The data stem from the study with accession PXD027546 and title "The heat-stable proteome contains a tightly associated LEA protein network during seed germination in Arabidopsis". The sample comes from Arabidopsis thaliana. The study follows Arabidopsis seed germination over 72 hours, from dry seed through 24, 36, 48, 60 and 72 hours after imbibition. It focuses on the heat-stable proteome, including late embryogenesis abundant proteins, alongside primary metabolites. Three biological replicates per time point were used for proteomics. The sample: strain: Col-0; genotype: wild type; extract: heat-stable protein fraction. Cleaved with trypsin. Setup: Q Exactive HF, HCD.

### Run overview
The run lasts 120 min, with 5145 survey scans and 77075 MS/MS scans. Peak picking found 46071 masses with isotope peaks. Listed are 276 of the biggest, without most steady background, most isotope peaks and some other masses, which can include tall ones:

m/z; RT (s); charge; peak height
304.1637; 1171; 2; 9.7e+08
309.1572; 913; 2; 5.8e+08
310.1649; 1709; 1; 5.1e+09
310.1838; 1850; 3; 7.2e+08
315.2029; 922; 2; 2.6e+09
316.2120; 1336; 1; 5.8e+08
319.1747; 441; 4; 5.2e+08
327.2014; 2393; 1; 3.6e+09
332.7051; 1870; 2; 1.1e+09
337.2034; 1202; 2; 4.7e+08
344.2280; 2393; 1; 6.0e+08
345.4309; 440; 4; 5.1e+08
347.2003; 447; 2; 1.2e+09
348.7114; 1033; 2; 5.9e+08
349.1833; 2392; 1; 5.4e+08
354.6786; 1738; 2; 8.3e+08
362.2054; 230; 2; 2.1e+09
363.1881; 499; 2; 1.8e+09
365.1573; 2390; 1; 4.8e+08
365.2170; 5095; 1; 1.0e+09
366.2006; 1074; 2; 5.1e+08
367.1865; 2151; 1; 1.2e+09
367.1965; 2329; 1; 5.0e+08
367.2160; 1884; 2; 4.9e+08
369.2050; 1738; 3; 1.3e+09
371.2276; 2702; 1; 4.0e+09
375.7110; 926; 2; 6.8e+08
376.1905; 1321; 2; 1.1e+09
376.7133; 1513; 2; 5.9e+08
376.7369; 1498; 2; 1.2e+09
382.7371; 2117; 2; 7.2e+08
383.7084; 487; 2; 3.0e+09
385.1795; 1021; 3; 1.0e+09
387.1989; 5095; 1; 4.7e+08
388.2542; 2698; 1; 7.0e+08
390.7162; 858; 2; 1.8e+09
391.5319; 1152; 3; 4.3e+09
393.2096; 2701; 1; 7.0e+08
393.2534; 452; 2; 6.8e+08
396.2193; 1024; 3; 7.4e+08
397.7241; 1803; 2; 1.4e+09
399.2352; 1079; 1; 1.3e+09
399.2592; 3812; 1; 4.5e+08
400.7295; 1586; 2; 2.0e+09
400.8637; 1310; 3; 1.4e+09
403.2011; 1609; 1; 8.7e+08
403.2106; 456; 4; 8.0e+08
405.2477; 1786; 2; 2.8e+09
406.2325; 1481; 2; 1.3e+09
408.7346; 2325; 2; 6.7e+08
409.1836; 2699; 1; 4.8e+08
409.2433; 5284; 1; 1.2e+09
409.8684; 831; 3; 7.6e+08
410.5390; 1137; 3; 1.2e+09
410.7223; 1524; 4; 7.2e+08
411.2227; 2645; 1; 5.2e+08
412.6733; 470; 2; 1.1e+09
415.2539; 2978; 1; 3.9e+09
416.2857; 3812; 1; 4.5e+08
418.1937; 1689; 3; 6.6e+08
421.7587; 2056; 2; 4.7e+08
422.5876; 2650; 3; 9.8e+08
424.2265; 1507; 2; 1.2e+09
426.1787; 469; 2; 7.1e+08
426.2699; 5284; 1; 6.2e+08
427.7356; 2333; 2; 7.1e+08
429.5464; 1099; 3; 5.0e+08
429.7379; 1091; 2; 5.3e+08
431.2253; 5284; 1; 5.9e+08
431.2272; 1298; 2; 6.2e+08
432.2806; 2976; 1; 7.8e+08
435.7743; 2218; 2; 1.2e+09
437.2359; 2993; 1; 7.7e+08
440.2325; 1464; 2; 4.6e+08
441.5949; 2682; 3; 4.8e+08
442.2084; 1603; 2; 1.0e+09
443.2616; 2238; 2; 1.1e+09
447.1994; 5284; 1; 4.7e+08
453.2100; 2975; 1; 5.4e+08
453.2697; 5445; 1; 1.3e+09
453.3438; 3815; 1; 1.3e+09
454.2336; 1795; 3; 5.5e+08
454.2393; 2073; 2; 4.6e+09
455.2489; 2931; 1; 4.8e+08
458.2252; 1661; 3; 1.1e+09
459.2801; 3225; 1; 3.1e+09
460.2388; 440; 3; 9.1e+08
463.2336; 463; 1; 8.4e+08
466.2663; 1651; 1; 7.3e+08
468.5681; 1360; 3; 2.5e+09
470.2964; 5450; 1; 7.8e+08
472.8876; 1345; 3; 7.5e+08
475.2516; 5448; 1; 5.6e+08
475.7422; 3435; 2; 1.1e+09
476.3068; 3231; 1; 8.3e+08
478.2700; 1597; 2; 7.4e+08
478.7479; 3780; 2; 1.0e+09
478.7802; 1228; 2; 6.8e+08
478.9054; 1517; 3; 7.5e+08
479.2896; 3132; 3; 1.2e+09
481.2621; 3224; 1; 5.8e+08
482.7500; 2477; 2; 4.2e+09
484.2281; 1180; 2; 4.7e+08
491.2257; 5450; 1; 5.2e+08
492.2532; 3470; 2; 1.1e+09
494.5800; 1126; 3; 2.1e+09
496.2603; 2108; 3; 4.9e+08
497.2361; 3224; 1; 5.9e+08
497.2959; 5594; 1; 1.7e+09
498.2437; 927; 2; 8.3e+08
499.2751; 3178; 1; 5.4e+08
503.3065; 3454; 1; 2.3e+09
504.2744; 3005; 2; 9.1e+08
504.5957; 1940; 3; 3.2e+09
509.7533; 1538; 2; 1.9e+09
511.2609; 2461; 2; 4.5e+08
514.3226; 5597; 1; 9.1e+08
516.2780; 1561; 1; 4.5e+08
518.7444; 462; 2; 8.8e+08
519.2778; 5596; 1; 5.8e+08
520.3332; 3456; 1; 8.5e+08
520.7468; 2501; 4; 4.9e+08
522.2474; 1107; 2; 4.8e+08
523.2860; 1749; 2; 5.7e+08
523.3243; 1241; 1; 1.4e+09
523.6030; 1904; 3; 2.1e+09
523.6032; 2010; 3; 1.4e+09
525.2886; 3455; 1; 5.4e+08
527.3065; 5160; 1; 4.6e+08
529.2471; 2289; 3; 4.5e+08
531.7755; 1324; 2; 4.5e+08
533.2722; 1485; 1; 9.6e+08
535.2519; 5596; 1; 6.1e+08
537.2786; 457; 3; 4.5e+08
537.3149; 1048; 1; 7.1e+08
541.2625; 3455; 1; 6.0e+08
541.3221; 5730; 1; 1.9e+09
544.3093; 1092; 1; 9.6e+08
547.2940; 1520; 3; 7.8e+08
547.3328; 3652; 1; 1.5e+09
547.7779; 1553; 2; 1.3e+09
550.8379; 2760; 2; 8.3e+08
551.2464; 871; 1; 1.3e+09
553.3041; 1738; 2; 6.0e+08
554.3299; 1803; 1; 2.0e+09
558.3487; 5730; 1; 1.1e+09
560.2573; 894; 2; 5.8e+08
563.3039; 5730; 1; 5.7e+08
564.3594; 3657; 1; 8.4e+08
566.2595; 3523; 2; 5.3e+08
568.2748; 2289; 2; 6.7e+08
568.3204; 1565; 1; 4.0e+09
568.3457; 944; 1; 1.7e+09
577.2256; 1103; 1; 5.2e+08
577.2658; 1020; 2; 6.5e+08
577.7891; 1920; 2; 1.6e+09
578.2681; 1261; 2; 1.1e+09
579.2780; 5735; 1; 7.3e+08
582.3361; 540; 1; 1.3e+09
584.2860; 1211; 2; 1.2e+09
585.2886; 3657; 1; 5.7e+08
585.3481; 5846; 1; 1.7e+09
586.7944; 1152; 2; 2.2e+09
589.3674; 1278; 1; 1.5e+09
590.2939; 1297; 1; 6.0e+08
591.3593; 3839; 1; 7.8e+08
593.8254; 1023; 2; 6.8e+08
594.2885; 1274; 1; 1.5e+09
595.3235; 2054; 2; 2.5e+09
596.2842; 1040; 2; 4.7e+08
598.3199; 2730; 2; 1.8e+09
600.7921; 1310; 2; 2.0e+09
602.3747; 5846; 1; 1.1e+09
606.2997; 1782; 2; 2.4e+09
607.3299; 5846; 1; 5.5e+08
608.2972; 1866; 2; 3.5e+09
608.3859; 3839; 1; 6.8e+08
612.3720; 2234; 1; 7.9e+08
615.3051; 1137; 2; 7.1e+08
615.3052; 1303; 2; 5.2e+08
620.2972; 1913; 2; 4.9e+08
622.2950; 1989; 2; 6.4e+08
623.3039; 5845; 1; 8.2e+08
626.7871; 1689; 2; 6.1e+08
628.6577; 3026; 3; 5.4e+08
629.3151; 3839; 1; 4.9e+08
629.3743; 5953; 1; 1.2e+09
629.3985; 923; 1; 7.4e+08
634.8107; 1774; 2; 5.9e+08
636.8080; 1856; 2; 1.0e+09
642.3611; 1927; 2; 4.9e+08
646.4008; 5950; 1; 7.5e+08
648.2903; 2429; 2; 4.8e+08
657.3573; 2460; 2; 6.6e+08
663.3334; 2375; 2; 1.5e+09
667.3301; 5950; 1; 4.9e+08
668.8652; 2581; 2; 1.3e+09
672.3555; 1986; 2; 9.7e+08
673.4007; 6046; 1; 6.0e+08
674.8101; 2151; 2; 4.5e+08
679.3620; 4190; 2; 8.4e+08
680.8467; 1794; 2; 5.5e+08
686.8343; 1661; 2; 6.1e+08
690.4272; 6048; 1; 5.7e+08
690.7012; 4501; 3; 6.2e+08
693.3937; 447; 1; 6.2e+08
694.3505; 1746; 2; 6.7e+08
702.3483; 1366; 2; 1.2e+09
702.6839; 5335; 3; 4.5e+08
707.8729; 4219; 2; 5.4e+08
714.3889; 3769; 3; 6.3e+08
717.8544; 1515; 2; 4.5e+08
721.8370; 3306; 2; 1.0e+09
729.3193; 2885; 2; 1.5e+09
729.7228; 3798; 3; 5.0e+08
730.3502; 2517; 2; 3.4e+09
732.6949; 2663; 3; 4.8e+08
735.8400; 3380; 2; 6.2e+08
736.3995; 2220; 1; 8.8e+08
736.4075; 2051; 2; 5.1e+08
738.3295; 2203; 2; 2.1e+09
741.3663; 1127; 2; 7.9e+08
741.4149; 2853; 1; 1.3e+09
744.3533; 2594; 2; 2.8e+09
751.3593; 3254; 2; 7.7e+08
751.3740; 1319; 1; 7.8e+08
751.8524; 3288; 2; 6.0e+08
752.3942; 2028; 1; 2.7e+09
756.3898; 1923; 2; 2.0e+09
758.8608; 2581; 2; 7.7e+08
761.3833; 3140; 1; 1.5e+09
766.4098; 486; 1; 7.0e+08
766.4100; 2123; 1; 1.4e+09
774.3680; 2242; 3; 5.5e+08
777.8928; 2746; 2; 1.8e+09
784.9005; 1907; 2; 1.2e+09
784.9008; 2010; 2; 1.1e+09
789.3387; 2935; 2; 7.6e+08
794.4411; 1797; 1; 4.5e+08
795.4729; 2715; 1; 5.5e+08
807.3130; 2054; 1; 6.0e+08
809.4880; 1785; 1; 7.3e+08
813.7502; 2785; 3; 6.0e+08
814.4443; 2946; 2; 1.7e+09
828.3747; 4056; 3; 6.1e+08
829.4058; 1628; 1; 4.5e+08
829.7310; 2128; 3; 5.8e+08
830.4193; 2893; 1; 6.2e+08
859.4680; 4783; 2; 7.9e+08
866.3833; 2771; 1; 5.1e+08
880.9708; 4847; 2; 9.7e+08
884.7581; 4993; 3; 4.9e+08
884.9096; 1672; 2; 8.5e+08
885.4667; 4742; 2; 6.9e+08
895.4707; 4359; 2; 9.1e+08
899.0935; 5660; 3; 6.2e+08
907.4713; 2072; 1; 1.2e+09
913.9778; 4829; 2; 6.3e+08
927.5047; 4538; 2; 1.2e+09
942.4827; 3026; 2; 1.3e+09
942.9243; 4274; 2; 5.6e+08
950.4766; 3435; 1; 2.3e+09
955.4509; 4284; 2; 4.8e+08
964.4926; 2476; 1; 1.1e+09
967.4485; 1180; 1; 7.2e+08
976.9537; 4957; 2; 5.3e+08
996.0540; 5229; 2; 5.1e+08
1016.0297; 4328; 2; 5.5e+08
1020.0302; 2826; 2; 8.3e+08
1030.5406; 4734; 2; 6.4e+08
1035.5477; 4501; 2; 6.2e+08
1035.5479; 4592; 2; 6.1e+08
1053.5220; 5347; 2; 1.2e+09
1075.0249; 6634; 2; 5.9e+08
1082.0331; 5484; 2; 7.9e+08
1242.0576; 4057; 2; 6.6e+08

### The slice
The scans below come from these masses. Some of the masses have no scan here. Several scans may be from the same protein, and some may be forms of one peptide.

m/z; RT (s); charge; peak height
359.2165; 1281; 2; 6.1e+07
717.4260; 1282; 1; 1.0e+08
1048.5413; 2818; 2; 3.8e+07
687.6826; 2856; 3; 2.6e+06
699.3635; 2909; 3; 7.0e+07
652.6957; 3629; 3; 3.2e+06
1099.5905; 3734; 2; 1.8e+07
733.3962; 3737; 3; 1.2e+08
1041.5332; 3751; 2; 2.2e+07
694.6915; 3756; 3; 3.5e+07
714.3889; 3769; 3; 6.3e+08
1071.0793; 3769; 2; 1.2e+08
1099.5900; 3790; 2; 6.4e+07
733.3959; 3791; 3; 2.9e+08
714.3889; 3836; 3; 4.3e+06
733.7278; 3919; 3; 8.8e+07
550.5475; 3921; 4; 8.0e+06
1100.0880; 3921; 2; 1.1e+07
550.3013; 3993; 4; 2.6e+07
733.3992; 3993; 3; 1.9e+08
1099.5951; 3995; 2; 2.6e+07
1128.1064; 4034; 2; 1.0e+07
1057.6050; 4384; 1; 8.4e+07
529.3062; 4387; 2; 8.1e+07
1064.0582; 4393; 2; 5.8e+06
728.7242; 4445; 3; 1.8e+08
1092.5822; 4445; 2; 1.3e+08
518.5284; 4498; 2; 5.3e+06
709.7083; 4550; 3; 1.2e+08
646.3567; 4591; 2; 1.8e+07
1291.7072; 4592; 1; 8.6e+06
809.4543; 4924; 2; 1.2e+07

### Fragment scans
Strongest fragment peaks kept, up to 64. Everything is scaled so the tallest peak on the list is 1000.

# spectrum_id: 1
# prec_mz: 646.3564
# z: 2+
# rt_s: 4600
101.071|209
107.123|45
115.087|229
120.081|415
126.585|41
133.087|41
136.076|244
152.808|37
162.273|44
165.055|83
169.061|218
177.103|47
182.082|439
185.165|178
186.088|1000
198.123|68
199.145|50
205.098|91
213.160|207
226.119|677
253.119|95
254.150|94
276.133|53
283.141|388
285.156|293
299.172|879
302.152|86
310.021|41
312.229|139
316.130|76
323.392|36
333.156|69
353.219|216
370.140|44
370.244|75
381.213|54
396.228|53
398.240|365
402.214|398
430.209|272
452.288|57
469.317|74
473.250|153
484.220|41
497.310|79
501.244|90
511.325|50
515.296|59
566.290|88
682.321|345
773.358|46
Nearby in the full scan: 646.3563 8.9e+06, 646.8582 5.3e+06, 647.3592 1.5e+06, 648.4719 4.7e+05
Best hit: GQLVVIPQGFAY
ID confidence: very strong, 99%
Source protein: 12S seed storage protein CRC (CRC, Q96318)
Assignments: b_2 = 186.088, b_3 = 299.172, int. PQ = 226.119, y_1 = 182.082, Imm-F = 120.081, int. PQG = 283.141, b_4 = 398.240, y_6 = 682.321, int. PQGF = 430.209, Imm-Y = 136.076, b_2-NH3 = 169.061, Imm-Q = 101.071, int. LV = 213.160, int. LV-CO = 185.165, int. LVV = 312.229, y_2 = 253.119, int. GF = 205.098, int. PQGFA = 501.244, b_5 = 497.310, a_4 = 370.244, a_5 = 469.317, int. QGF = 333.156, int. PQ-CO = 198.123, b_4-NH3 = 381.213, int. IPQG = 396.228, int. GFA = 276.133, int. VV = 199.145, int. GF-CO = 177.103

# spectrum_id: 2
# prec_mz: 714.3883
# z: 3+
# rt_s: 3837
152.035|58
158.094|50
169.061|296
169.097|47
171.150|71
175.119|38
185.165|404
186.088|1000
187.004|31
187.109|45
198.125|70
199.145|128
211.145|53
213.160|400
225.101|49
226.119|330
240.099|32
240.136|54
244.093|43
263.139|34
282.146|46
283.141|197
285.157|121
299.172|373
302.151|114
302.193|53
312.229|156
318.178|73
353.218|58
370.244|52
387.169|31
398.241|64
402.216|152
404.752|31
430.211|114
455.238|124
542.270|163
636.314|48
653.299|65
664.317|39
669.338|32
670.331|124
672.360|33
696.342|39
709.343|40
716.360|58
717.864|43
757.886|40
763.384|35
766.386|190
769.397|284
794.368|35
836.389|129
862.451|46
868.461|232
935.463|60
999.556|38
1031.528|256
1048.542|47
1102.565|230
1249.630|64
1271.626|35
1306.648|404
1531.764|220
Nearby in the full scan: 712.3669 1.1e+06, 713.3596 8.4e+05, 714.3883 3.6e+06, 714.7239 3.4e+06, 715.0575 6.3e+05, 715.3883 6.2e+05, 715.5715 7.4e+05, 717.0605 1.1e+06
Compared with scan 1, this peptide measures about 849.44 Da heavier. Shared peaks include scan 1's b_2, b_3 and b_4. Shifted by that mass: that scan's y_1 to 1031.528 (y_9 here), y_2 to 1102.565 (y_10 here), y_6 to 1531.764 (y_14 here).
Best hit: GQLVVIPQGFAYVVQSHGNK
ID confidence: very strong, 99%
Source protein: 12S seed storage protein CRC (CRC, Q96318)
Assignments: b_2 = 186.088, y_12 = 1306.648, int. LV-CO = 185.165, int. LV = 213.160, b_3 = 299.172, int. PQ = 226.119, b_2-NH3 = 169.061, y_7 = 769.397, y_9 = 1031.528, y_8 = 868.461, y_10 = 1102.565, y_14 = 1531.764, int. PQG = 283.141, y_14^2 = 766.386, y_5 = 542.270, int. LVV = 312.229, int. VV = 199.145, y_6 = 670.331, y_4 = 455.238, int. PQGF = 430.211, y_3 = 318.178, int. VV-CO = 171.150, int. PQ-CO = 198.125, y_6-NH3 = 653.299, b_4 = 398.241, y_11 = 1249.630, int. IP = 211.145, a_4 = 370.244, a_2 = 158.094, int. SH = 225.101, b_3-NH3 = 282.146, y_13^2 = 717.864, y_13-NH3^2 = 709.343, int. YV = 263.139

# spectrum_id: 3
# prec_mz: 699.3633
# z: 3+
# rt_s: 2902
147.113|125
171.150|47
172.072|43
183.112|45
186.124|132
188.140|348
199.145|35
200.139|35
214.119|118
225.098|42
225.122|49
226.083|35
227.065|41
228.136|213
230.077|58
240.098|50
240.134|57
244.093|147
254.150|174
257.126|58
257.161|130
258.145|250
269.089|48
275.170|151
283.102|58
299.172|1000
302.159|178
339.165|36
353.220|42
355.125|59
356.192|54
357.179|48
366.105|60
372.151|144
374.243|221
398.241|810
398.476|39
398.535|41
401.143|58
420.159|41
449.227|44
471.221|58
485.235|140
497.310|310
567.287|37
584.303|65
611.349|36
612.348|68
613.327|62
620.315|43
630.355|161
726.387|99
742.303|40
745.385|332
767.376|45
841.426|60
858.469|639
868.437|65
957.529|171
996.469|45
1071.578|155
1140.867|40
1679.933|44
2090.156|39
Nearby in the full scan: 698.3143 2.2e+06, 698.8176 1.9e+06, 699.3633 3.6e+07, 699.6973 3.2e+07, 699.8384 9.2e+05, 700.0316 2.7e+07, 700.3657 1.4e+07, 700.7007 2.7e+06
Best hit: [Carbamidomethyl]-IQVVNDNGQNVLDQQVQK
ID confidence: moderate, 75%
Source protein: 12S seed storage protein CRC (CRC, Q96318), if the peptide is right
Assignments: b_2 = 299.172, b_3 = 398.241, y_7 = 858.469, y_6 = 745.385, b_4 = 497.310, y_2-NH3 = 258.145, y_3 = 374.243, int. QV = 228.136, y_8 = 957.529, y_5 = 630.355, y_9 = 1071.578, y_2 = 275.170, int. DQ = 244.093, int. DQQ = 372.151, int. LDQQ = 485.235, int. VN-CO = 186.124, y_2-H2O = 257.161, y_1 = 147.113, int. VN = 214.119, b_6 = 726.387, y_5-NH3 = 613.327, int. QQ = 257.126, int. NDNG = 401.143, int. DQQV = 471.221, int. ND = 230.077, int. QQV = 356.192, int. LDQ = 357.179, int. VV-CO = 171.150, y_11-NH3^2 = 620.315, int. NG = 172.072, b_5 = 611.349, int. VV = 199.145, int. QV-CO = 200.139

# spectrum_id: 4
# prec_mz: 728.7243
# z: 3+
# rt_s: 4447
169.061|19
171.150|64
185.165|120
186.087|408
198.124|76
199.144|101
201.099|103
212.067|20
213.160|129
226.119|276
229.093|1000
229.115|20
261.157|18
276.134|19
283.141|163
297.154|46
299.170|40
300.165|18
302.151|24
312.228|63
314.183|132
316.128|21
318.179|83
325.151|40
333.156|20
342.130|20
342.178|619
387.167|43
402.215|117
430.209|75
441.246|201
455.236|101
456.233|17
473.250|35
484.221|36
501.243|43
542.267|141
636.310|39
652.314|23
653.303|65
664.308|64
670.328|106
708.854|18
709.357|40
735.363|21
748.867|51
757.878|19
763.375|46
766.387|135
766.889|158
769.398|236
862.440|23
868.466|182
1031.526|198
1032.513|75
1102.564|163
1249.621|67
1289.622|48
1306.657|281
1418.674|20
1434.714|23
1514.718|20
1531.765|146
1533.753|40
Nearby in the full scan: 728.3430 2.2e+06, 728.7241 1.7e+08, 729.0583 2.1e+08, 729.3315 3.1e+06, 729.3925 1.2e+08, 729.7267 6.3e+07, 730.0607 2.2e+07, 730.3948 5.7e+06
Compared with scan 2, the neutral mass is about 43.01 Da heavier. Recurring here: that scan's y_7, y_8, y_9, y_10, y_11, y_12, y_14 and y_14^2. Shifted by that mass: scan 2's b_2 to 229.093, b_3 to 342.178, b_4 to 441.246.
Best hit: [Carbamyl]-GQLVVIPQGFAYVVQSHGNK
ID confidence: strong, 85%
Source protein: 12S seed storage protein CRC (CRC, Q96318)
Assignments: b_2 = 229.093, b_3 = 342.178, int. QG = 186.087, y_12 = 1306.657, int. PQ = 226.119, y_7 = 769.398, b_4 = 441.246, y_9 = 1031.526, y_8 = 868.466, y_10 = 1102.564, int. PQG = 283.141, y_14^2+i = 766.889, y_14 = 1531.765, y_5 = 542.267, y_14^2 = 766.387, a_3 = 314.183, int. LV = 213.160, int. LV-CO = 185.165, y_6 = 670.328, a_2 = 201.099, int. VV = 199.144, y_4 = 455.236, y_3 = 318.179, int. PQ-CO = 198.124, int. PQGF = 430.209, y_11 = 1249.621, y_6-NH3 = 653.303, int. VV-CO = 171.150, int. PQGFAY = 664.308, int. LVV = 312.228, y_12-NH3 = 1289.622, int. PQGFA = 501.243, b_3-NH3 = 325.151, y_13 = 1434.714, y_6-H2O = 652.314, b_2-NH3 = 212.067, int. QGF = 333.156, int. GFA = 276.134, y_14-NH3^2 = 757.878, y_3-H2O = 300.165, y_2 = 261.157, y_13-H2O^2 = 708.854

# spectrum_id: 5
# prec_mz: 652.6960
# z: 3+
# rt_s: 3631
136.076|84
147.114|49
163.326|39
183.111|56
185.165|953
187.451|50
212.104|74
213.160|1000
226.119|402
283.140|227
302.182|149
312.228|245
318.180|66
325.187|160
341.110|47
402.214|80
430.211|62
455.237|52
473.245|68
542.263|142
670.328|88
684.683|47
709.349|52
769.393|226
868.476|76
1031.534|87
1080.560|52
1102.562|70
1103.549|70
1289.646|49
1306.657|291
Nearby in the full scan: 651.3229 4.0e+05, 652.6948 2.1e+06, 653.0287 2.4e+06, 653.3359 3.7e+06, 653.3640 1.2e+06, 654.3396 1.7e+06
Relative to scan 2, the neutral mass is about 185.08 Da lighter. The peaks in common include scan 2's y_4, y_5, y_6, y_7, y_8, y_9, y_10 and y_12. Shifted by that mass: that scan's b_4 to 213.160 (b_2 here).
Best hit: LVVIPQGFAYVVQSHGNK
ID confidence: very strong, 99%
Source protein: 12S seed storage protein CRC (CRC, Q96318)
Assignments: b_2 = 213.160, a_2 = 185.165, int. PQ = 226.119, y_12 = 1306.657, b_3 = 312.228, int. PQG = 283.140, y_7 = 769.393, y_5 = 542.263, y_6 = 670.328, y_9 = 1031.534, Imm-Y = 136.076, y_8 = 868.476, y_10 = 1102.562, y_3 = 318.180, int. PQGF = 430.211, y_13-NH3^2 = 709.349, y_4 = 455.237, y_12-NH3 = 1289.646, y_1 = 147.114

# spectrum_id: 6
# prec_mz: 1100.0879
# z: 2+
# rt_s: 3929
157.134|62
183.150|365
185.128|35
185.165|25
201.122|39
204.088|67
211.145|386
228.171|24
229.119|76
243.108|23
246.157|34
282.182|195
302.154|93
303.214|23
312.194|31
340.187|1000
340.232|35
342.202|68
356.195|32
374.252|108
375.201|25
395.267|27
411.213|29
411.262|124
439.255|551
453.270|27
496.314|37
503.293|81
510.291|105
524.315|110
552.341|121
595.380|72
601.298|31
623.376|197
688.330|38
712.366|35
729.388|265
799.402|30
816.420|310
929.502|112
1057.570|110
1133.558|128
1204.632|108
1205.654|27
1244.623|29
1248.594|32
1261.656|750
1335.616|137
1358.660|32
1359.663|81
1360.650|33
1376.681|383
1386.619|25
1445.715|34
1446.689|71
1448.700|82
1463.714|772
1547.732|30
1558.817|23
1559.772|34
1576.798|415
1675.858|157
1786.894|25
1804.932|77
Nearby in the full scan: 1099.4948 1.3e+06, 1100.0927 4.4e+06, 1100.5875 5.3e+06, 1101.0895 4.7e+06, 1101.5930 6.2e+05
Best hit: ALPLEVISN[Deamidated]GFQISPEEARK
ID confidence: very strong, 99%
Source protein: 12S seed storage protein CRC (CRC, Q96318)
Assignments: int. PLE = 340.187, y_13 = 1463.714, y_11 = 1261.656, int. PLEV = 439.255, y_14 = 1576.798, int. LP = 211.145, y_12 = 1376.681, int. LP-CO = 183.150, y_7 = 816.420, y_6 = 729.388, b_6 = 623.376, b_3 = 282.182, y_15 = 1675.858, int. PLEVI = 552.341, y_8 = 929.502, y_9 = 1057.570, y_3 = 374.252, y_10 = 1204.632, y_4 = 503.293, y_12-NH3 = 1359.663, int. EV = 229.119, a_6 = 595.380, y_13-NH3 = 1446.689, int. LEV = 342.202, a_2 = 157.134, int. IS = 201.122, b_2 = 185.128, y_6-NH3 = 712.366, y_14-NH3 = 1559.772, y_13-H2O = 1445.715, y_12-H2O = 1358.660, y_7-NH3 = 799.402, y_11-NH3 = 1244.623, int. LPLE = 453.270, b_4 = 395.267, y_16-H2O = 1786.894, y_2 = 303.214

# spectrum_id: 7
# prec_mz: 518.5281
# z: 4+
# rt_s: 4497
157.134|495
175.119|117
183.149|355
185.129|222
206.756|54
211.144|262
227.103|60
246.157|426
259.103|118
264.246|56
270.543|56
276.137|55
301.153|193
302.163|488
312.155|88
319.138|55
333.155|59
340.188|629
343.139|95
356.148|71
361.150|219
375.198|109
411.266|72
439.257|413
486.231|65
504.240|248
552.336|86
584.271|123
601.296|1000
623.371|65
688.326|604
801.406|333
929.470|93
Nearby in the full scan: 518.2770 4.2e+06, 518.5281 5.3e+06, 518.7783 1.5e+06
Best hit: ALPLEVISNGFQISPEEAR as its M+1 isotope
ID confidence: strong, 95%
Source protein: 12S seed storage protein CRC (CRC, Q96318)
Assignments: y_5 = 601.296, int. PLE = 340.188, y_6 = 688.326, a_2 = 157.134, y_2 = 246.157, int. PLEV = 439.257, int. LP-CO = 183.149, y_7 = 801.406, int. LP = 211.144, y_4 = 504.240, b_2 = 185.129, y_5^2 = 301.153, y_5-NH3 = 584.271, int. SNG = 259.103, y_1 = 175.119, y_3 = 375.198, y_8 = 929.470, int. PLEVI = 552.336, int. PEE = 356.148, y_4-H2O = 486.231, b_6 = 623.371, int. PE = 227.103, int. GFQ = 333.155, int. NGF = 319.138

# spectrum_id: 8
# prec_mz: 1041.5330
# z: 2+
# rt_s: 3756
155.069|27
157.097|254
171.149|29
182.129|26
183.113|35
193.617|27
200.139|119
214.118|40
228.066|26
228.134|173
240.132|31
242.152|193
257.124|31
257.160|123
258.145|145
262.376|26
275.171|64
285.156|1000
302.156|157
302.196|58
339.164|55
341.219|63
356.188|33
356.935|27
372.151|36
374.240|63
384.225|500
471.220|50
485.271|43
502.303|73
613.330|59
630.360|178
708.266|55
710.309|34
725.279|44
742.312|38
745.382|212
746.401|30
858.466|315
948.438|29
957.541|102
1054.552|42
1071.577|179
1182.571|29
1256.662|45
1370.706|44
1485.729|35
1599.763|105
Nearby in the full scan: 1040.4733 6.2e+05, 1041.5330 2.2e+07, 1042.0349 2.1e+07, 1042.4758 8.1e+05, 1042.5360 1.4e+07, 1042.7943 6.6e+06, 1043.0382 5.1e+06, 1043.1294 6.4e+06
Best hit: [Carbamyl]-IQVVNDNGQNVLDQQVQK
ID confidence: strong, 90%
Source protein: 12S seed storage protein CRC (CRC, Q96318)
Assignments: b_2 = 285.156, b_3 = 384.225, y_7 = 858.466, b_1 = 157.097, y_6 = 745.382, y_9 = 1071.577, y_5 = 630.360, int. QV = 228.134, y_2-NH3 = 258.145, a_2 = 257.160, int. QV-CO = 200.139, y_14 = 1599.763, y_8 = 957.541, y_4 = 502.303, y_2 = 275.171, y_3 = 374.240, y_5-NH3 = 613.330, int. DQQV = 471.220, y_11 = 1256.662, y_12 = 1370.706, y_4-NH3 = 485.271, y_9-NH3 = 1054.552, int. VN = 214.118, int. DQQ = 372.151, y_13 = 1485.729, int. QQ = 257.124

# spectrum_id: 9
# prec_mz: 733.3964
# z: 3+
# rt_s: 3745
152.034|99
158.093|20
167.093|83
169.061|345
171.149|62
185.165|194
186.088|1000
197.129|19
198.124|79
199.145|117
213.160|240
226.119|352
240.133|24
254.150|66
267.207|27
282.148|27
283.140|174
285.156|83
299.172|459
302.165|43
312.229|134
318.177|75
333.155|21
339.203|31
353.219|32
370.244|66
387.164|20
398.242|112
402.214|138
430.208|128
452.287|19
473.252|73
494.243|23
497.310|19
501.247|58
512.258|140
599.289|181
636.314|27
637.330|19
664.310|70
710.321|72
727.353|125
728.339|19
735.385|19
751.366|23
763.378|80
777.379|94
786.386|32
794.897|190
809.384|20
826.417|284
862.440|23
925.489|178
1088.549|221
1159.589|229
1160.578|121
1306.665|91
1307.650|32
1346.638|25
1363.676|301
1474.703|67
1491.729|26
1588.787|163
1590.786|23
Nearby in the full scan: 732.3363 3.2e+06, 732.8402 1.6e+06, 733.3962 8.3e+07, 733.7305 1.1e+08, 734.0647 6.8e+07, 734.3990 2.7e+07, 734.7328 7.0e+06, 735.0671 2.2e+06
Relative to scan 2, this peptide measures about 57.02 Da heavier. Recurring here: that scan's b_2, b_3, b_4 and y_3. Shifted by that mass: scan 2's y_4 to 512.258, y_5 to 599.289, y_6 to 727.353, y_7 to 826.417, y_8 to 925.489.
Best hit: GQLVVIPQGFAYVVQSH[Carbamidomethyl]GNK
ID confidence: moderate, 75%
Source protein: 12S seed storage protein CRC (CRC, Q96318), if the peptide is right
Assignments: b_2 = 186.088, b_3 = 299.172, int. PQ = 226.119, b_2-NH3 = 169.061, y_12 = 1363.676, y_7 = 826.417, int. LV = 213.160, y_10 = 1159.589, y_9 = 1088.549, int. LV-CO = 185.165, y_14^2 = 794.897, y_5 = 599.289, y_8 = 925.489, int. PQG = 283.140, y_14 = 1588.787, y_4 = 512.258, int. LVV = 312.229, int. PQGF = 430.208, y_6 = 727.353, int. VV = 199.145, b_4 = 398.242, y_11 = 1306.665, int. PQ-CO = 198.124, y_3 = 318.177, y_6-NH3 = 710.321, int. PQGFAY = 664.310, y_13-NH3 = 1474.703, a_4 = 370.244, int. VV-CO = 171.149, int. PQGFA = 501.247, y_14-NH3^2 = 786.386, int. IPQ = 339.203, b_3-NH3 = 282.148, y_13 = 1491.729, y_12-NH3 = 1346.638, int. QGF = 333.155, y_7-NH3 = 809.384, a_2 = 158.093, b_5 = 497.310

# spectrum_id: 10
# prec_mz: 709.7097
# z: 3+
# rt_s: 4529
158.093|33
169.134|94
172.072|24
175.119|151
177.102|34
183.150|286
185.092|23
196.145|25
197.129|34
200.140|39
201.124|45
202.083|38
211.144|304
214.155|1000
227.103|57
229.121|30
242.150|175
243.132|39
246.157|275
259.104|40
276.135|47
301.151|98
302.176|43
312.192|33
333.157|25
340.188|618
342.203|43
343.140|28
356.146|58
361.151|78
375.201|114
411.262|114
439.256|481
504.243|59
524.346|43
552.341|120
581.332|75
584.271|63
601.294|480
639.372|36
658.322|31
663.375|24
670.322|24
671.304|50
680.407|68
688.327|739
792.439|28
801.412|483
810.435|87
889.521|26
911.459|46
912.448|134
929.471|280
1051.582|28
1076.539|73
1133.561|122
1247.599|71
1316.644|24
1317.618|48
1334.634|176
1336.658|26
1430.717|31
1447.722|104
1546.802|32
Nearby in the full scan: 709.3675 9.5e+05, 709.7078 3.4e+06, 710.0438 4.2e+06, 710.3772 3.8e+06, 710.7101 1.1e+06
Best hit: [Carbamidomethyl]-ALPLEVISNGFQISPEEAR
ID confidence: weak, 50%
Source protein: 12S seed storage protein CRC (CRC, Q96318), if the peptide is right
Assignments: a_2 = 214.155, y_6 = 688.327, int. PLE = 340.188, y_7 = 801.412, int. PLEV = 439.256, y_5 = 601.294, int. LP = 211.144, int. LP-CO = 183.150, y_8 = 929.471, y_2 = 246.157, y_12 = 1334.634, b_2 = 242.150, y_1 = 175.119, y_8-NH3 = 912.448, y_10 = 1133.561, int. PLEVI = 552.341, y_3 = 375.201, y_13 = 1447.722, y_5^2 = 301.151, b_5 = 581.332, y_9 = 1076.539, y_11 = 1247.599, y_5-NH3 = 584.271, y_4 = 504.243, int. PEE = 356.146, int. PE = 227.103, y_6-NH3 = 671.304, y_12-NH3 = 1317.618, int. FQ = 276.135, y_8-H2O = 911.459, int. IS = 201.124, int. LEV = 342.203, int. SNG = 259.104, int. SN = 202.083, int. PLEVIS = 639.372, y_1-NH3 = 158.093, y_14 = 1546.802, int. EV = 229.121, b_10 = 1051.582, int. GFQ = 333.157, int. NG = 172.072, y_6-H2O = 670.322, int. SP = 185.092

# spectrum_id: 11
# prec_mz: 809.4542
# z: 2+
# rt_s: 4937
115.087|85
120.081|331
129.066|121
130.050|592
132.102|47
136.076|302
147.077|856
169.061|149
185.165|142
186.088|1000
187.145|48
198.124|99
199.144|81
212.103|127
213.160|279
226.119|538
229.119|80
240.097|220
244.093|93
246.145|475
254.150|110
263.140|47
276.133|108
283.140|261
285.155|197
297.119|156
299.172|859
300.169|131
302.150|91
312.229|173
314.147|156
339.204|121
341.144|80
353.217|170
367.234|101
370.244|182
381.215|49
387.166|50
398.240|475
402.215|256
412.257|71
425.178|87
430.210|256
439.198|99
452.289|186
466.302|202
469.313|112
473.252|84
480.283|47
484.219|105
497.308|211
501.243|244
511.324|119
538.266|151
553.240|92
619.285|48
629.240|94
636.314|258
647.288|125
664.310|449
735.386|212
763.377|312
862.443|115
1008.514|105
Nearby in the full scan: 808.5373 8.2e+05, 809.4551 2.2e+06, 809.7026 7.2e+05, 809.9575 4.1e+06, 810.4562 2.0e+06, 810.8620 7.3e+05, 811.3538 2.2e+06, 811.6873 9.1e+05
Against scan 1, this peptide measures about 326.20 Da heavier. Recurring here: that scan's b_2, b_3, b_4 and b_5. Shifted by that mass: scan 1's y_6 to 1008.514 (y_9 here).
Best hit: GQLVVIPQGFAYVVQ
ID confidence: very strong, 99%
Source protein: 12S seed storage protein CRC (CRC, Q96318)
Assignments: b_2 = 186.088, b_3 = 299.172, y_1 = 147.077, y_1-NH3 = 130.050, int. PQ = 226.119, b_4 = 398.240, y_2 = 246.145, int. PQGFAY = 664.310, Imm-F = 120.081, Imm-Y = 136.076, int. LV = 213.160, int. PQG = 283.140, int. PQGF = 430.210, int. PQGFA = 501.243, b_5 = 497.308, a_4 = 370.244, int. LVV = 312.229, b_2-NH3 = 169.061, int. LV-CO = 185.165, int. IPQ = 339.204, y_1-H2O = 129.066, a_5 = 469.313, int. GFA = 276.133, y_9 = 1008.514, int. PQ-CO = 198.124, int. GFAY = 439.198, int. VV = 199.144, y_2-NH3 = 229.119, b_4-NH3 = 381.215, b_5-NH3 = 480.283, int. YV = 263.140

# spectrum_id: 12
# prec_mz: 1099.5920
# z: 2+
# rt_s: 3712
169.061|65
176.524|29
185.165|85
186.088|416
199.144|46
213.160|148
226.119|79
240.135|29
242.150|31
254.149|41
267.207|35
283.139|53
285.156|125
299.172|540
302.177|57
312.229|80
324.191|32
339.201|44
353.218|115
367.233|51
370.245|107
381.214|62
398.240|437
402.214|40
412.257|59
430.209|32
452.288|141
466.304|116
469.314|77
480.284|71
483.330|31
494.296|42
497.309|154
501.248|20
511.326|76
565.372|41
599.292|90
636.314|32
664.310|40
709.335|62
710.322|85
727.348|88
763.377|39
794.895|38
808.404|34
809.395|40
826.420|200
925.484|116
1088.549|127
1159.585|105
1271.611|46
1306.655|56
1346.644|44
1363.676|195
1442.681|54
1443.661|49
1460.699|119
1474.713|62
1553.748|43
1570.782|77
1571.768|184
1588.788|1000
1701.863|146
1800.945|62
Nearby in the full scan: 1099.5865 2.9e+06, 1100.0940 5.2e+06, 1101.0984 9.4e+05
Compared with scan 2, this peptide measures about 57.03 Da heavier. The peaks in common include that scan's b_2, b_3 and b_4. Moved by the same mass: scan 2's y_5 to 599.292, y_6 to 727.348, y_7 to 826.420, y_8 to 925.484, y_9 to 1088.549.
Best hit: GQLVVIPQGFAYVVQSH[Carbamidomethyl]GNK
ID confidence: moderate, 70%
Source protein: 12S seed storage protein CRC (CRC, Q96318), if the peptide is right
Assignments: y_14 = 1588.788, b_3 = 299.172, b_4 = 398.240, b_2 = 186.088, y_7 = 826.420, y_12 = 1363.676, y_14-NH3 = 1571.768, b_5 = 497.309, int. LV = 213.160, y_15 = 1701.863, y_9 = 1088.549, y_8 = 925.484, a_4 = 370.245, y_10 = 1159.585, y_5 = 599.292, y_6 = 727.348, y_6-NH3 = 710.322, int. LV-CO = 185.165, int. LVV = 312.229, int. PQ = 226.119, y_14-H2O = 1570.782, a_5 = 469.314, b_5-NH3 = 480.284, b_2-NH3 = 169.061, y_6-H2O = 709.335, y_13-NH3 = 1474.713, b_4-NH3 = 381.214, y_16 = 1800.945, y_11 = 1306.655, int. PQG = 283.139, int. VV = 199.144, int. IPQ = 339.201, y_12-NH3 = 1346.644, int. PQGFAY = 664.310, y_7-NH3 = 809.395, y_14^2 = 794.895, y_7-H2O = 808.404, int. PQGF = 430.209, int. QL = 242.150, int. PQGFA = 501.248

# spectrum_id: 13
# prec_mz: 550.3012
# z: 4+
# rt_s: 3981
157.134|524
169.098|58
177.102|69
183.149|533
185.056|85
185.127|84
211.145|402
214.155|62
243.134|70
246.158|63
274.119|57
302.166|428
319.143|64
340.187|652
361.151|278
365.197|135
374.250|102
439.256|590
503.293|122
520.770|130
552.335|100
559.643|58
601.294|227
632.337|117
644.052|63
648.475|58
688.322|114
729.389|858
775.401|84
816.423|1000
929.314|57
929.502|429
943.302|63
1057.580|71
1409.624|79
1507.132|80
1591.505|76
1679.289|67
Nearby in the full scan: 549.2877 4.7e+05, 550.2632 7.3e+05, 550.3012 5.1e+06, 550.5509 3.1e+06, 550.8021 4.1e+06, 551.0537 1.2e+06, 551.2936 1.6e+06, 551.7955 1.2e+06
Relative to scan 6, the neutral mass is about 0.99 Da lighter. The peaks in common include that scan's b_2, y_3, y_4, y_6, y_7 and y_8.
Best hit: ALPLEVISNGFQISPEEARK
ID confidence: strong, 90%
Source protein: 12S seed storage protein CRC (CRC, Q96318)
Assignments: y_7 = 816.423, y_6 = 729.389, int. PLE = 340.187, int. PLEV = 439.256, int. LP-CO = 183.149, a_2 = 157.134, y_8 = 929.502, int. LP = 211.145, y_6^2 = 365.197, y_9-NH3^2 = 520.770, y_4 = 503.293, y_5 = 632.337, y_3 = 374.250, int. PLEVI = 552.335, b_2 = 185.127, int. LE = 243.134

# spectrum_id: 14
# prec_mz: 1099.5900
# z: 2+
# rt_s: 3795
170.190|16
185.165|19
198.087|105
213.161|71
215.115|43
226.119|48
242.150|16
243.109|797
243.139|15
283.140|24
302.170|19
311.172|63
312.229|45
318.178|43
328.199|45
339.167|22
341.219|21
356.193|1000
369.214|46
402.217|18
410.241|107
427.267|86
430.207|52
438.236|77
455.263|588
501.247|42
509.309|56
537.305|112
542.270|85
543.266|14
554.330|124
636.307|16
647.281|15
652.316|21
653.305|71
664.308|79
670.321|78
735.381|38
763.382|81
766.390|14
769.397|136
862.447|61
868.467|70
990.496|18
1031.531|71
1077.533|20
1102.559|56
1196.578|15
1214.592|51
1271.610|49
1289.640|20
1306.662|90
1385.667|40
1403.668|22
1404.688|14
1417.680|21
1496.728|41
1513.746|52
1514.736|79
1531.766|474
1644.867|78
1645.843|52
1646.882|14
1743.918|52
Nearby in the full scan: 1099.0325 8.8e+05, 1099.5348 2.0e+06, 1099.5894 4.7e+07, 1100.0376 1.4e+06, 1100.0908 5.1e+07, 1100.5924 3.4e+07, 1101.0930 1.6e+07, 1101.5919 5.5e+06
Against scan 2, the neutral mass is about 57.02 Da heavier. Recurring here: scan 2's y_6, y_7, y_8, y_9, y_10, y_12, y_14 and y_14^2. Shifted by that mass: scan 2's b_2 to 243.109, b_3 to 356.193, b_4 to 455.263.
Best hit: [Carbamidomethyl]-GQLVVIPQGFAYVVQSHGNK
ID confidence: moderate, 70%
Source protein: 12S seed storage protein CRC (CRC, Q96318), if the peptide is right
Assignments: b_3 = 356.193, b_2 = 243.109, b_4 = 455.263, y_14 = 1531.766, y_7 = 769.397, b_5 = 554.330, b_5-NH3 = 537.305, y_12 = 1306.662, a_4 = 427.267, y_5 = 542.270, int. PQGFAY = 664.308, y_14-NH3 = 1514.736, y_15 = 1644.867, y_6 = 670.321, b_4-NH3 = 438.236, y_6-NH3 = 653.305, int. LV = 213.161, y_9 = 1031.531, y_8 = 868.467, y_10 = 1102.559, int. PQGF = 430.207, y_14-H2O = 1513.746, int. PQ = 226.119, int. LVV = 312.229, a_3 = 328.199, a_2 = 215.115, y_3 = 318.178, int. PQGFA = 501.247, int. PQG = 283.140, b_3-NH3 = 339.167, int. QLV = 341.219, y_6-H2O = 652.316, y_13-NH3 = 1417.680, y_12-NH3 = 1289.640, int. LV-CO = 185.165, int. QL = 242.150, y_14^2 = 766.390, y_10-NH3^2 = 543.266

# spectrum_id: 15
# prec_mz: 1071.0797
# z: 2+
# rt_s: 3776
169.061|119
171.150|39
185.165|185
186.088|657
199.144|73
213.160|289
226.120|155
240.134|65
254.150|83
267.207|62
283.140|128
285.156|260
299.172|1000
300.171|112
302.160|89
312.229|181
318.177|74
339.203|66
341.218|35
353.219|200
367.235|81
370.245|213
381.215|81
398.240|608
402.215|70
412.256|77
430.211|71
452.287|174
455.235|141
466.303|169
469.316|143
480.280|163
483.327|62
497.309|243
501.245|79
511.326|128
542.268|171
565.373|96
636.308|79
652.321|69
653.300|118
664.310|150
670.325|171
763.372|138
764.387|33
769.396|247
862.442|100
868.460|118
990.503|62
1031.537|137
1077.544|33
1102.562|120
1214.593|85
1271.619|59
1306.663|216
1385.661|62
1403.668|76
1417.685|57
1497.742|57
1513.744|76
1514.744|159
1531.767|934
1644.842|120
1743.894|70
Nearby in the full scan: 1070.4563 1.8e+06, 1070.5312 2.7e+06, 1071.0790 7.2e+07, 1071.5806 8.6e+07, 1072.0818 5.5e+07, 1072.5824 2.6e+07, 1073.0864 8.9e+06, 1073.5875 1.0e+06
The same neutral mass as scan 2, at another charge. The peaks in common include that scan's y_5, y_6, y_7, y_8, y_9, y_10, y_12 and y_14.
Best hit: GQLVVIPQGFAYVVQSHGNK
ID confidence: very strong, 99%
Source protein: 12S seed storage protein CRC (CRC, Q96318)
Assignments: b_3 = 299.172, y_14 = 1531.767, b_2 = 186.088, b_4 = 398.240, int. LV = 213.160, y_7 = 769.396, b_5 = 497.309, y_12 = 1306.663, a_4 = 370.245, int. LV-CO = 185.165, int. LVV = 312.229, y_5 = 542.268, y_6 = 670.325, b_5-NH3 = 480.280, y_14-NH3 = 1514.744, int. PQ = 226.120, int. PQGFAY = 664.310, a_5 = 469.316, y_4 = 455.235, y_9 = 1031.537, int. PQG = 283.140, y_15 = 1644.842, y_10 = 1102.562, b_2-NH3 = 169.061, y_6-NH3 = 653.300, y_8 = 868.460, b_4-NH3 = 381.215, int. PQGFA = 501.245, y_14-H2O = 1513.744, y_3 = 318.177, int. VV = 199.144, int. PQGF = 430.211, y_6-H2O = 652.321, int. IPQ = 339.203, y_13-NH3 = 1417.685, int. VV-CO = 171.150, int. QLV = 341.218

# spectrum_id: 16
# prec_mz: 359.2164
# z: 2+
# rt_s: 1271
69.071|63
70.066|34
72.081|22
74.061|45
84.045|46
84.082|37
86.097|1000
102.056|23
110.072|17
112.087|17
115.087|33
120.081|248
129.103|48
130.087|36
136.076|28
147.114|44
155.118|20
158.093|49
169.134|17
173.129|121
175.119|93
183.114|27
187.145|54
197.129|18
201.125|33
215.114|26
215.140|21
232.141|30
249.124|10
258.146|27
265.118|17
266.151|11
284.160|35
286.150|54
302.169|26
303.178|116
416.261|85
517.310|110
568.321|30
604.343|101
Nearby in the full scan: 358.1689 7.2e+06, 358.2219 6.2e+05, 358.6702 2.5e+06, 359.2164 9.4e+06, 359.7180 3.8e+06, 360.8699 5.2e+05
Best hit: ISTLAGR
ID confidence: very strong, 99%
Source protein: 12S seed storage protein CRC (CRC, Q96318)
Assignments: Imm-L/I = 86.097, a_2 = 173.129, y_3 = 303.178, y_5 = 517.310, y_6 = 604.343, y_1 = 175.119, y_4 = 416.261, int. TL-CO = 187.145, y_3-NH3 = 286.150, y_1-NH3 = 158.093, Imm-T = 74.061, b_3-H2O = 284.160, b_2 = 201.125, y_2 = 232.141, b_2-H2O = 183.114, y_2-NH3 = 215.114, b_3 = 302.169, int. TL = 215.140, int. TL-H2O = 197.129, Imm-R-NH3 = 112.087

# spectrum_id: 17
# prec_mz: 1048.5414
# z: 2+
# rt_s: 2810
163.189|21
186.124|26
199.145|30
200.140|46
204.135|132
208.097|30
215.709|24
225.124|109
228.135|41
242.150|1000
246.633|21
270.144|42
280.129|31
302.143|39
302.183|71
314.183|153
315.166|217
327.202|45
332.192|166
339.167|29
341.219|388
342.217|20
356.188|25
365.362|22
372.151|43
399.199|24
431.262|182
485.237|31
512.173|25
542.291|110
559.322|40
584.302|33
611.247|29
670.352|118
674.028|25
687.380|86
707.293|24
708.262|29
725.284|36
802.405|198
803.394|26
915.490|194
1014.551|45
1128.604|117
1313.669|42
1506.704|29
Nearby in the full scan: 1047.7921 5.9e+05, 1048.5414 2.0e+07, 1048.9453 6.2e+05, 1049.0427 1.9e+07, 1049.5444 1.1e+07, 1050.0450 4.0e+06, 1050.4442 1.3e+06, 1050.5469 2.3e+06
Best hit: no peptide assigned

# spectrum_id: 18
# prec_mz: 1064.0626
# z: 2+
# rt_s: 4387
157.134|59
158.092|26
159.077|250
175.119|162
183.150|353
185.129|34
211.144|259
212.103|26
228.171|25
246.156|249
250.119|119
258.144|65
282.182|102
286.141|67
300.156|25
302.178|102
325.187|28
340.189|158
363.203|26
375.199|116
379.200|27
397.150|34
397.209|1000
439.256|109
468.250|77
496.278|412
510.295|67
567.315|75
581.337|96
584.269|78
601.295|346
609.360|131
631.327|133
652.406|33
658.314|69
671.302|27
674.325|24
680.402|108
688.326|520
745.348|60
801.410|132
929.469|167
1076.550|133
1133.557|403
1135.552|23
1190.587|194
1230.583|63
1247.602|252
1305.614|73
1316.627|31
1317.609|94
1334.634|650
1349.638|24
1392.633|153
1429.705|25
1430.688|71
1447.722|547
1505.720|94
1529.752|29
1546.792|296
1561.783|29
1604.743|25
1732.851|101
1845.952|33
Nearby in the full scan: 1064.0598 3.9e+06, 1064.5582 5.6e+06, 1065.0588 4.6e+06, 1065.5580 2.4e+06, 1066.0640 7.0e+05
Best hit: ALPLE[Carbamidomethyl]VISNGFQISPEEAR
ID confidence: strong, 90%
Source protein: 12S seed storage protein CRC (CRC, Q96318)
Assignments: int. PLE[Carbamidomethyl] = 397.209, y_12 = 1334.634, y_13 = 1447.722, y_6 = 688.326, int. PLE[Carbamidomethyl]V = 496.278, y_10 = 1133.557, int. LP-CO = 183.150, y_5 = 601.295, y_14 = 1546.792, int. LP = 211.144, y_11 = 1247.602, y_2 = 246.156, y_8 = 929.469, y_1 = 175.119, y_7 = 801.410, int. PLE[Carbamidomethyl]VI = 609.360, y_3 = 375.199, b_6 = 680.402, b_3 = 282.182, y_15 = 1732.851, y_12-NH3 = 1317.609, y_5-NH3 = 584.269, y_13-NH3 = 1430.688, int. E[Carbamidomethyl]V = 286.141, int. LPLE[Carbamidomethyl] = 510.295, int. E[Carbamidomethyl]V-CO = 258.144, y_11-NH3 = 1230.583, a_2 = 157.134, b_2 = 185.129, a_6 = 652.406, y_16 = 1845.952, y_12-H2O = 1316.627, y_14-NH3 = 1529.752, int. PLE[Carbamidomethyl]-H2O = 379.200, y_6-NH3 = 671.302, y_1-NH3 = 158.092, y_13-H2O = 1429.705, int. LE[Carbamidomethyl] = 300.156

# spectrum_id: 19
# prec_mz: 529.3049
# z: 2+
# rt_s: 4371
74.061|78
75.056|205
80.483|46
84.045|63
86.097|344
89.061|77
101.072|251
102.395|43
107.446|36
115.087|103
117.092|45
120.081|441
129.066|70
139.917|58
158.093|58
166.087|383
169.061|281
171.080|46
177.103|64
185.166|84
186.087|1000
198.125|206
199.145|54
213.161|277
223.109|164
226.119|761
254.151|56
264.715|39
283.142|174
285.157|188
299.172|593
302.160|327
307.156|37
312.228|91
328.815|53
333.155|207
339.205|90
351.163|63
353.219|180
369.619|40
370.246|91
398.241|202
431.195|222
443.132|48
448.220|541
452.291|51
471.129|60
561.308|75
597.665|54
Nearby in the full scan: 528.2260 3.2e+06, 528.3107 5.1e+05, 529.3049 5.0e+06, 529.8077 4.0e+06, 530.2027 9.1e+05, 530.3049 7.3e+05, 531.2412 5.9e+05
Against scan 1, the neutral mass is about 234.10 Da lighter. The peaks in common include scan 1's b_2, b_3 and b_4. Shifted by that mass: scan 1's y_6 to 448.220 (y_4 here).
Best hit: GQLVVIPQGF
ID confidence: very strong, 99%
Source protein: 12S seed storage protein CRC (CRC, Q96318)
Assignments: b_2 = 186.087, int. PQ = 226.119, b_3 = 299.172, y_4 = 448.220, Imm-F = 120.081, y_1 = 166.087, Imm-L/I = 86.097, b_2-NH3 = 169.061, int. LV = 213.161, Imm-Q = 101.072, y_4-NH3 = 431.195, y_3-H2O = 333.155, int. PQ-CO = 198.125, b_4 = 398.241, int. PQG = 283.142, y_2 = 223.109, a_4 = 370.246, int. LVV = 312.228, int. IPQ = 339.205, int. LV-CO = 185.166, y_5 = 561.308, Imm-Q-NH3 = 84.045, y_3 = 351.163, a_2 = 158.093, int. VV = 199.145

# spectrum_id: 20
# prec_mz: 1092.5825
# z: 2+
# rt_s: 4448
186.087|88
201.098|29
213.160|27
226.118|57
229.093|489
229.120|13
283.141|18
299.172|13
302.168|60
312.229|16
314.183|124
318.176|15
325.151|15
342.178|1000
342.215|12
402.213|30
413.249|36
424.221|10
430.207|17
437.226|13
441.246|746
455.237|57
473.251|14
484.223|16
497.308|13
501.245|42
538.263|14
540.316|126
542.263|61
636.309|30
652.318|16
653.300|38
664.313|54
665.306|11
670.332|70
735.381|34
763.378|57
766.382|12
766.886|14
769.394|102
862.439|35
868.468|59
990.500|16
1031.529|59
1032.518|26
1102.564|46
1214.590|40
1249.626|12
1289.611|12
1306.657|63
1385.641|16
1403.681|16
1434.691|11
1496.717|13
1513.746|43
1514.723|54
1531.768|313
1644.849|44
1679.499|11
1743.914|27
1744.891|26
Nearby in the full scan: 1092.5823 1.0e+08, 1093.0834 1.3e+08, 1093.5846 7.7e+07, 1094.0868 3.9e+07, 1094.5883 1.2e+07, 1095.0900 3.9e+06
The same neutral mass as scan 4, at another charge and at about the same time. Recurring here: that scan's y_7, y_8, y_9, y_10, y_11, y_12, y_14 and y_14^2.
Best hit: [Carbamyl]-GQLVVIPQGFAYVVQSHGNK
ID confidence: strong, 90%
Source protein: 12S seed storage protein CRC (CRC, Q96318)
Assignments: b_3 = 342.178, b_4 = 441.246, b_2 = 229.093, y_14 = 1531.768, b_5 = 540.316, a_3 = 314.183, y_7 = 769.394, int. QG = 186.087, y_6 = 670.332, y_12 = 1306.657, y_5 = 542.263, y_8 = 868.468, y_9 = 1031.529, int. PQ = 226.118, y_4 = 455.237, y_14-NH3 = 1514.723, int. PQGFAY = 664.313, y_10 = 1102.564, y_15 = 1644.849, y_14-H2O = 1513.746, int. PQGFA = 501.245, y_6-NH3 = 653.300, a_4 = 413.249, a_2 = 201.098, int. LV = 213.160, y_16 = 1743.914, int. PQG = 283.141, int. PQGF = 430.207, int. LVV = 312.229, y_6-H2O = 652.318, y_3 = 318.176, b_3-NH3 = 325.151, y_14^2+i = 766.886, y_4-H2O = 437.226, y_14^2 = 766.382, y_11 = 1249.626, b_4-NH3 = 424.221

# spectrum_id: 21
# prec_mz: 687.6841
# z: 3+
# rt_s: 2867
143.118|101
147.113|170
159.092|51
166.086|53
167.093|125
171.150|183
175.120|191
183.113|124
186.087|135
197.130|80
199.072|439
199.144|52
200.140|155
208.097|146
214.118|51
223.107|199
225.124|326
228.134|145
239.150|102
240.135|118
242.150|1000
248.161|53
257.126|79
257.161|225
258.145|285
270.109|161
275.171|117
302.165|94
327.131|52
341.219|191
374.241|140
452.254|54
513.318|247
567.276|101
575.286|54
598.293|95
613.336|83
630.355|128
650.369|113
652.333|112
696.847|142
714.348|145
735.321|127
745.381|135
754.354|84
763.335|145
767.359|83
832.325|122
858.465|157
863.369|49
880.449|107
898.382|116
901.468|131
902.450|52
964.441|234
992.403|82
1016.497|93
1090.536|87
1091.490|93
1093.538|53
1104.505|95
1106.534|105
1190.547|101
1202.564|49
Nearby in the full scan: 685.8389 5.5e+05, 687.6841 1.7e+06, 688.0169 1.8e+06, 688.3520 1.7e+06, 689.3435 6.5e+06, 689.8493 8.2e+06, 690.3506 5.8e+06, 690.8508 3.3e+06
Relative to scan 8, the neutral mass is about 21.02 Da lighter. The peaks in common include that scan's y_2, y_3 and y_5.
Best hit: IQVVNDNGQNVLDQQVQK + a sodium ion in place of a proton (+21.982 Da) (site open)
ID confidence: strong, 90%
Source protein: 12S seed storage protein CRC (CRC, Q96318)
Assignments: b_2 = 242.150, b_2-NH3 = 225.124, y_2-NH3 = 258.145, y_2-H2O = 257.161, b_3 = 341.219, y_1 = 147.113, y_12^2 = 696.847, y_3 = 374.241, y_5 = 630.355, y_2 = 275.171, b_6-NH3 = 652.333, y_7 = 880.449, y_13^2 = 754.354, y_5-NH3 = 613.336, y_6 = 767.359

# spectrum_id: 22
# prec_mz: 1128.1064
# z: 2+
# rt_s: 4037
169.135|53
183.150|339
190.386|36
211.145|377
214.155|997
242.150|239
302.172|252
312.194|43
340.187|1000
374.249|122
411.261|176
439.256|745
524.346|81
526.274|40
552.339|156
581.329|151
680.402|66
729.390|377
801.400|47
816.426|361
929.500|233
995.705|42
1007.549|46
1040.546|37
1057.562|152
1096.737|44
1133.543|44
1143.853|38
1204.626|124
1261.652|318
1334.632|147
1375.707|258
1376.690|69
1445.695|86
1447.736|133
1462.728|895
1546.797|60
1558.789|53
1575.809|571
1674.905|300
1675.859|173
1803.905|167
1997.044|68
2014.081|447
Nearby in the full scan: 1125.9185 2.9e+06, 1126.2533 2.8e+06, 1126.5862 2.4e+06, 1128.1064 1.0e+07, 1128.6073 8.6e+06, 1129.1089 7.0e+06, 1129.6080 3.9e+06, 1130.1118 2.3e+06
Compared with scan 13, the neutral mass is about 57.02 Da heavier. Shared peaks include scan 13's y_3, y_6, y_7 and y_8. Moved by the same mass: scan 13's b_2 to 242.150.
Best hit: [Carbamidomethyl]-ALPLEVISNGFQISPEEARK
ID confidence: weak, 55%
Source protein: 12S seed storage protein CRC (CRC, Q96318), if the peptide is right
Assignments: int. PLE = 340.187, a_2 = 214.155, y_13 = 1462.728, int. PLEV = 439.256, y_14 = 1575.809, y_18 = 2014.081, int. LP = 211.145, y_6 = 729.390, y_7 = 816.426, int. LP-CO = 183.150, y_11 = 1261.652, y_15 = 1674.905, y_12 = 1375.707, b_2 = 242.150, y_8 = 929.500, y_16 = 1803.905, int. PLEVI = 552.339, y_9 = 1057.562, b_5 = 581.329, y_10 = 1204.626, y_3 = 374.249, y_13-NH3 = 1445.695, y_18-NH3 = 1997.044, b_6 = 680.402, y_14-NH3 = 1558.789, y_18^2 = 1007.549, y_9-NH3 = 1040.546

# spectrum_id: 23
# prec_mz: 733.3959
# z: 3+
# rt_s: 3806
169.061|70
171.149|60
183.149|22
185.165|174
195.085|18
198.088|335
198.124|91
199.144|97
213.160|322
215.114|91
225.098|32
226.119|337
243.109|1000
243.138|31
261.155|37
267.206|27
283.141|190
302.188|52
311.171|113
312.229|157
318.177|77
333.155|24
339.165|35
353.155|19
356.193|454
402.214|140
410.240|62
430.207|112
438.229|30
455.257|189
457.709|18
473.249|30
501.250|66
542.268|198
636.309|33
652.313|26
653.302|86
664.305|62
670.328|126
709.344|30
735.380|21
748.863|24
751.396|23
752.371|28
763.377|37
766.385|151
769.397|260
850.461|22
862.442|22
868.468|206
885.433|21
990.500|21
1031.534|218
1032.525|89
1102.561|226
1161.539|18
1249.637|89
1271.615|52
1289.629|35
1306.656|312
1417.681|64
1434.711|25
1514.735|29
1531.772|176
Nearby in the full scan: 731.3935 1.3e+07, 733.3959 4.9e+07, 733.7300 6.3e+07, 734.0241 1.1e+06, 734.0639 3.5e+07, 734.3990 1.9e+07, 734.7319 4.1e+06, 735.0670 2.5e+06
Against scan 15, the neutral mass is about 57.02 Da heavier. Recurring here: that scan's y_5, y_6, y_7, y_8, y_9, y_10, y_12 and y_14. Shifted by that mass: that scan's b_2 to 243.109, b_3 to 356.193, b_4 to 455.257.
Best hit: [Carbamidomethyl]-GQLVVIPQGFAYVVQSHGNK
ID confidence: moderate, 75%
Source protein: 12S seed storage protein CRC (CRC, Q96318), if the peptide is right
Assignments: b_2 = 243.109, b_3 = 356.193, int. PQ = 226.119, int. LV = 213.160, y_12 = 1306.656, y_7 = 769.397, y_10 = 1102.561, y_9 = 1031.534, y_8 = 868.468, y_5 = 542.268, int. PQG = 283.141, b_4 = 455.257, y_14 = 1531.772, int. LV-CO = 185.165, int. LVV = 312.229, y_14^2 = 766.385, y_6 = 670.328, int. PQGF = 430.207, int. VV = 199.144, a_2 = 215.114, int. PQ-CO = 198.124, y_11 = 1249.637, y_6-NH3 = 653.302, y_3 = 318.177, int. PQGFA = 501.250, y_13-NH3 = 1417.681, int. PQGFAY = 664.305, int. VV-CO = 171.149, y_2 = 261.155, y_12-NH3 = 1289.629, b_3-NH3 = 339.165, b_2-H2O = 225.098, y_13-NH3^2 = 709.344, b_4-NH3 = 438.229, y_14-NH3 = 1514.735, y_7-NH3 = 752.371, y_6-H2O = 652.313, y_13 = 1434.711, int. QGF = 333.155, y_7-H2O = 751.396, y_8-H2O = 850.461, int. QSH = 353.155

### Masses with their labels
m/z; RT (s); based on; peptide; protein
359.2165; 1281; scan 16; ISTLAGR; CRC
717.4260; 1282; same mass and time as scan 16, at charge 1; ISTLAGR; CRC
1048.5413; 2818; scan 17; unknown; -
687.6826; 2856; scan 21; IQVVNDNGQNVLDQQVQK, carrying a sodium ion in place of a proton (+21.982 Da) at an undetermined site; CRC
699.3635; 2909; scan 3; [Carbamidomethyl]-IQVVNDNGQNVLDQQVQK (uncertain); CRC, if the peptide is right
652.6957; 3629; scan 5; LVVIPQGFAYVVQSHGNK; CRC
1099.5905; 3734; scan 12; GQLVVIPQGFAYVVQSH[Carbamidomethyl]GNK (uncertain); CRC, if the peptide is right
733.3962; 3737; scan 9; GQLVVIPQGFAYVVQSH[Carbamidomethyl]GNK (uncertain); CRC, if the peptide is right
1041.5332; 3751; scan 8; [Carbamyl]-IQVVNDNGQNVLDQQVQK; CRC
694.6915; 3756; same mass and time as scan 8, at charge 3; [Carbamyl]-IQVVNDNGQNVLDQQVQK; CRC
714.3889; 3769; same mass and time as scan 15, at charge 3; GQLVVIPQGFAYVVQSHGNK; CRC
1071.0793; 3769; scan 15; GQLVVIPQGFAYVVQSHGNK; CRC
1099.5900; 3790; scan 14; [Carbamidomethyl]-GQLVVIPQGFAYVVQSHGNK (uncertain); CRC, if the peptide is right
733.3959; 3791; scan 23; [Carbamidomethyl]-GQLVVIPQGFAYVVQSHGNK (uncertain); CRC, if the peptide is right
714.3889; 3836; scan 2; GQLVVIPQGFAYVVQSHGNK; CRC
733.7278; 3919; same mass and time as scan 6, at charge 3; ALPLEVISN[Deamidated]GFQISPEEARK; CRC
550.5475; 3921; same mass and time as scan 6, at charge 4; ALPLEVISN[Deamidated]GFQISPEEARK; CRC
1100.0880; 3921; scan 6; ALPLEVISN[Deamidated]GFQISPEEARK; CRC
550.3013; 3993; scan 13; ALPLEVISNGFQISPEEARK; CRC
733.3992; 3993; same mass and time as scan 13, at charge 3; ALPLEVISNGFQISPEEARK; CRC
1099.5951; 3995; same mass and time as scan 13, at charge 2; ALPLEVISNGFQISPEEARK; CRC
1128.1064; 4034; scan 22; [Carbamidomethyl]-ALPLEVISNGFQISPEEARK (uncertain); CRC, if the peptide is right
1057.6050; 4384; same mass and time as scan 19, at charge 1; GQLVVIPQGF; CRC
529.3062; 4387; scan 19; GQLVVIPQGF; CRC
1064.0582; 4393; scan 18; ALPLE[Carbamidomethyl]VISNGFQISPEEAR; CRC
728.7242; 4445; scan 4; [Carbamyl]-GQLVVIPQGFAYVVQSHGNK; CRC
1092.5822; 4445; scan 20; [Carbamyl]-GQLVVIPQGFAYVVQSHGNK; CRC
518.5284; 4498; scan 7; ALPLEVISNGFQISPEEAR as its M+1 isotope; CRC
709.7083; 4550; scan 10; [Carbamidomethyl]-ALPLEVISNGFQISPEEAR (uncertain); CRC, if the peptide is right
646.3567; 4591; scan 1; GQLVVIPQGFAY; CRC
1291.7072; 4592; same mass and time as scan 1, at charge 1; GQLVVIPQGFAY; CRC
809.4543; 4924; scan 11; GQLVVIPQGFAYVVQ; CRC

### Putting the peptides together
- Scans 1, 2, 4, 5, 6, 7, 8, 11, 13, 15, 16, 18, 19, 20 and 21: 9 peptides of 12S seed storage protein CRC (CRC, Q96318). These scans cover residues 414-451, 465-471 and 477-496 of its 524 residues. Scans 3, 9, 10, 12, 14, 22 and 23 may belong here too.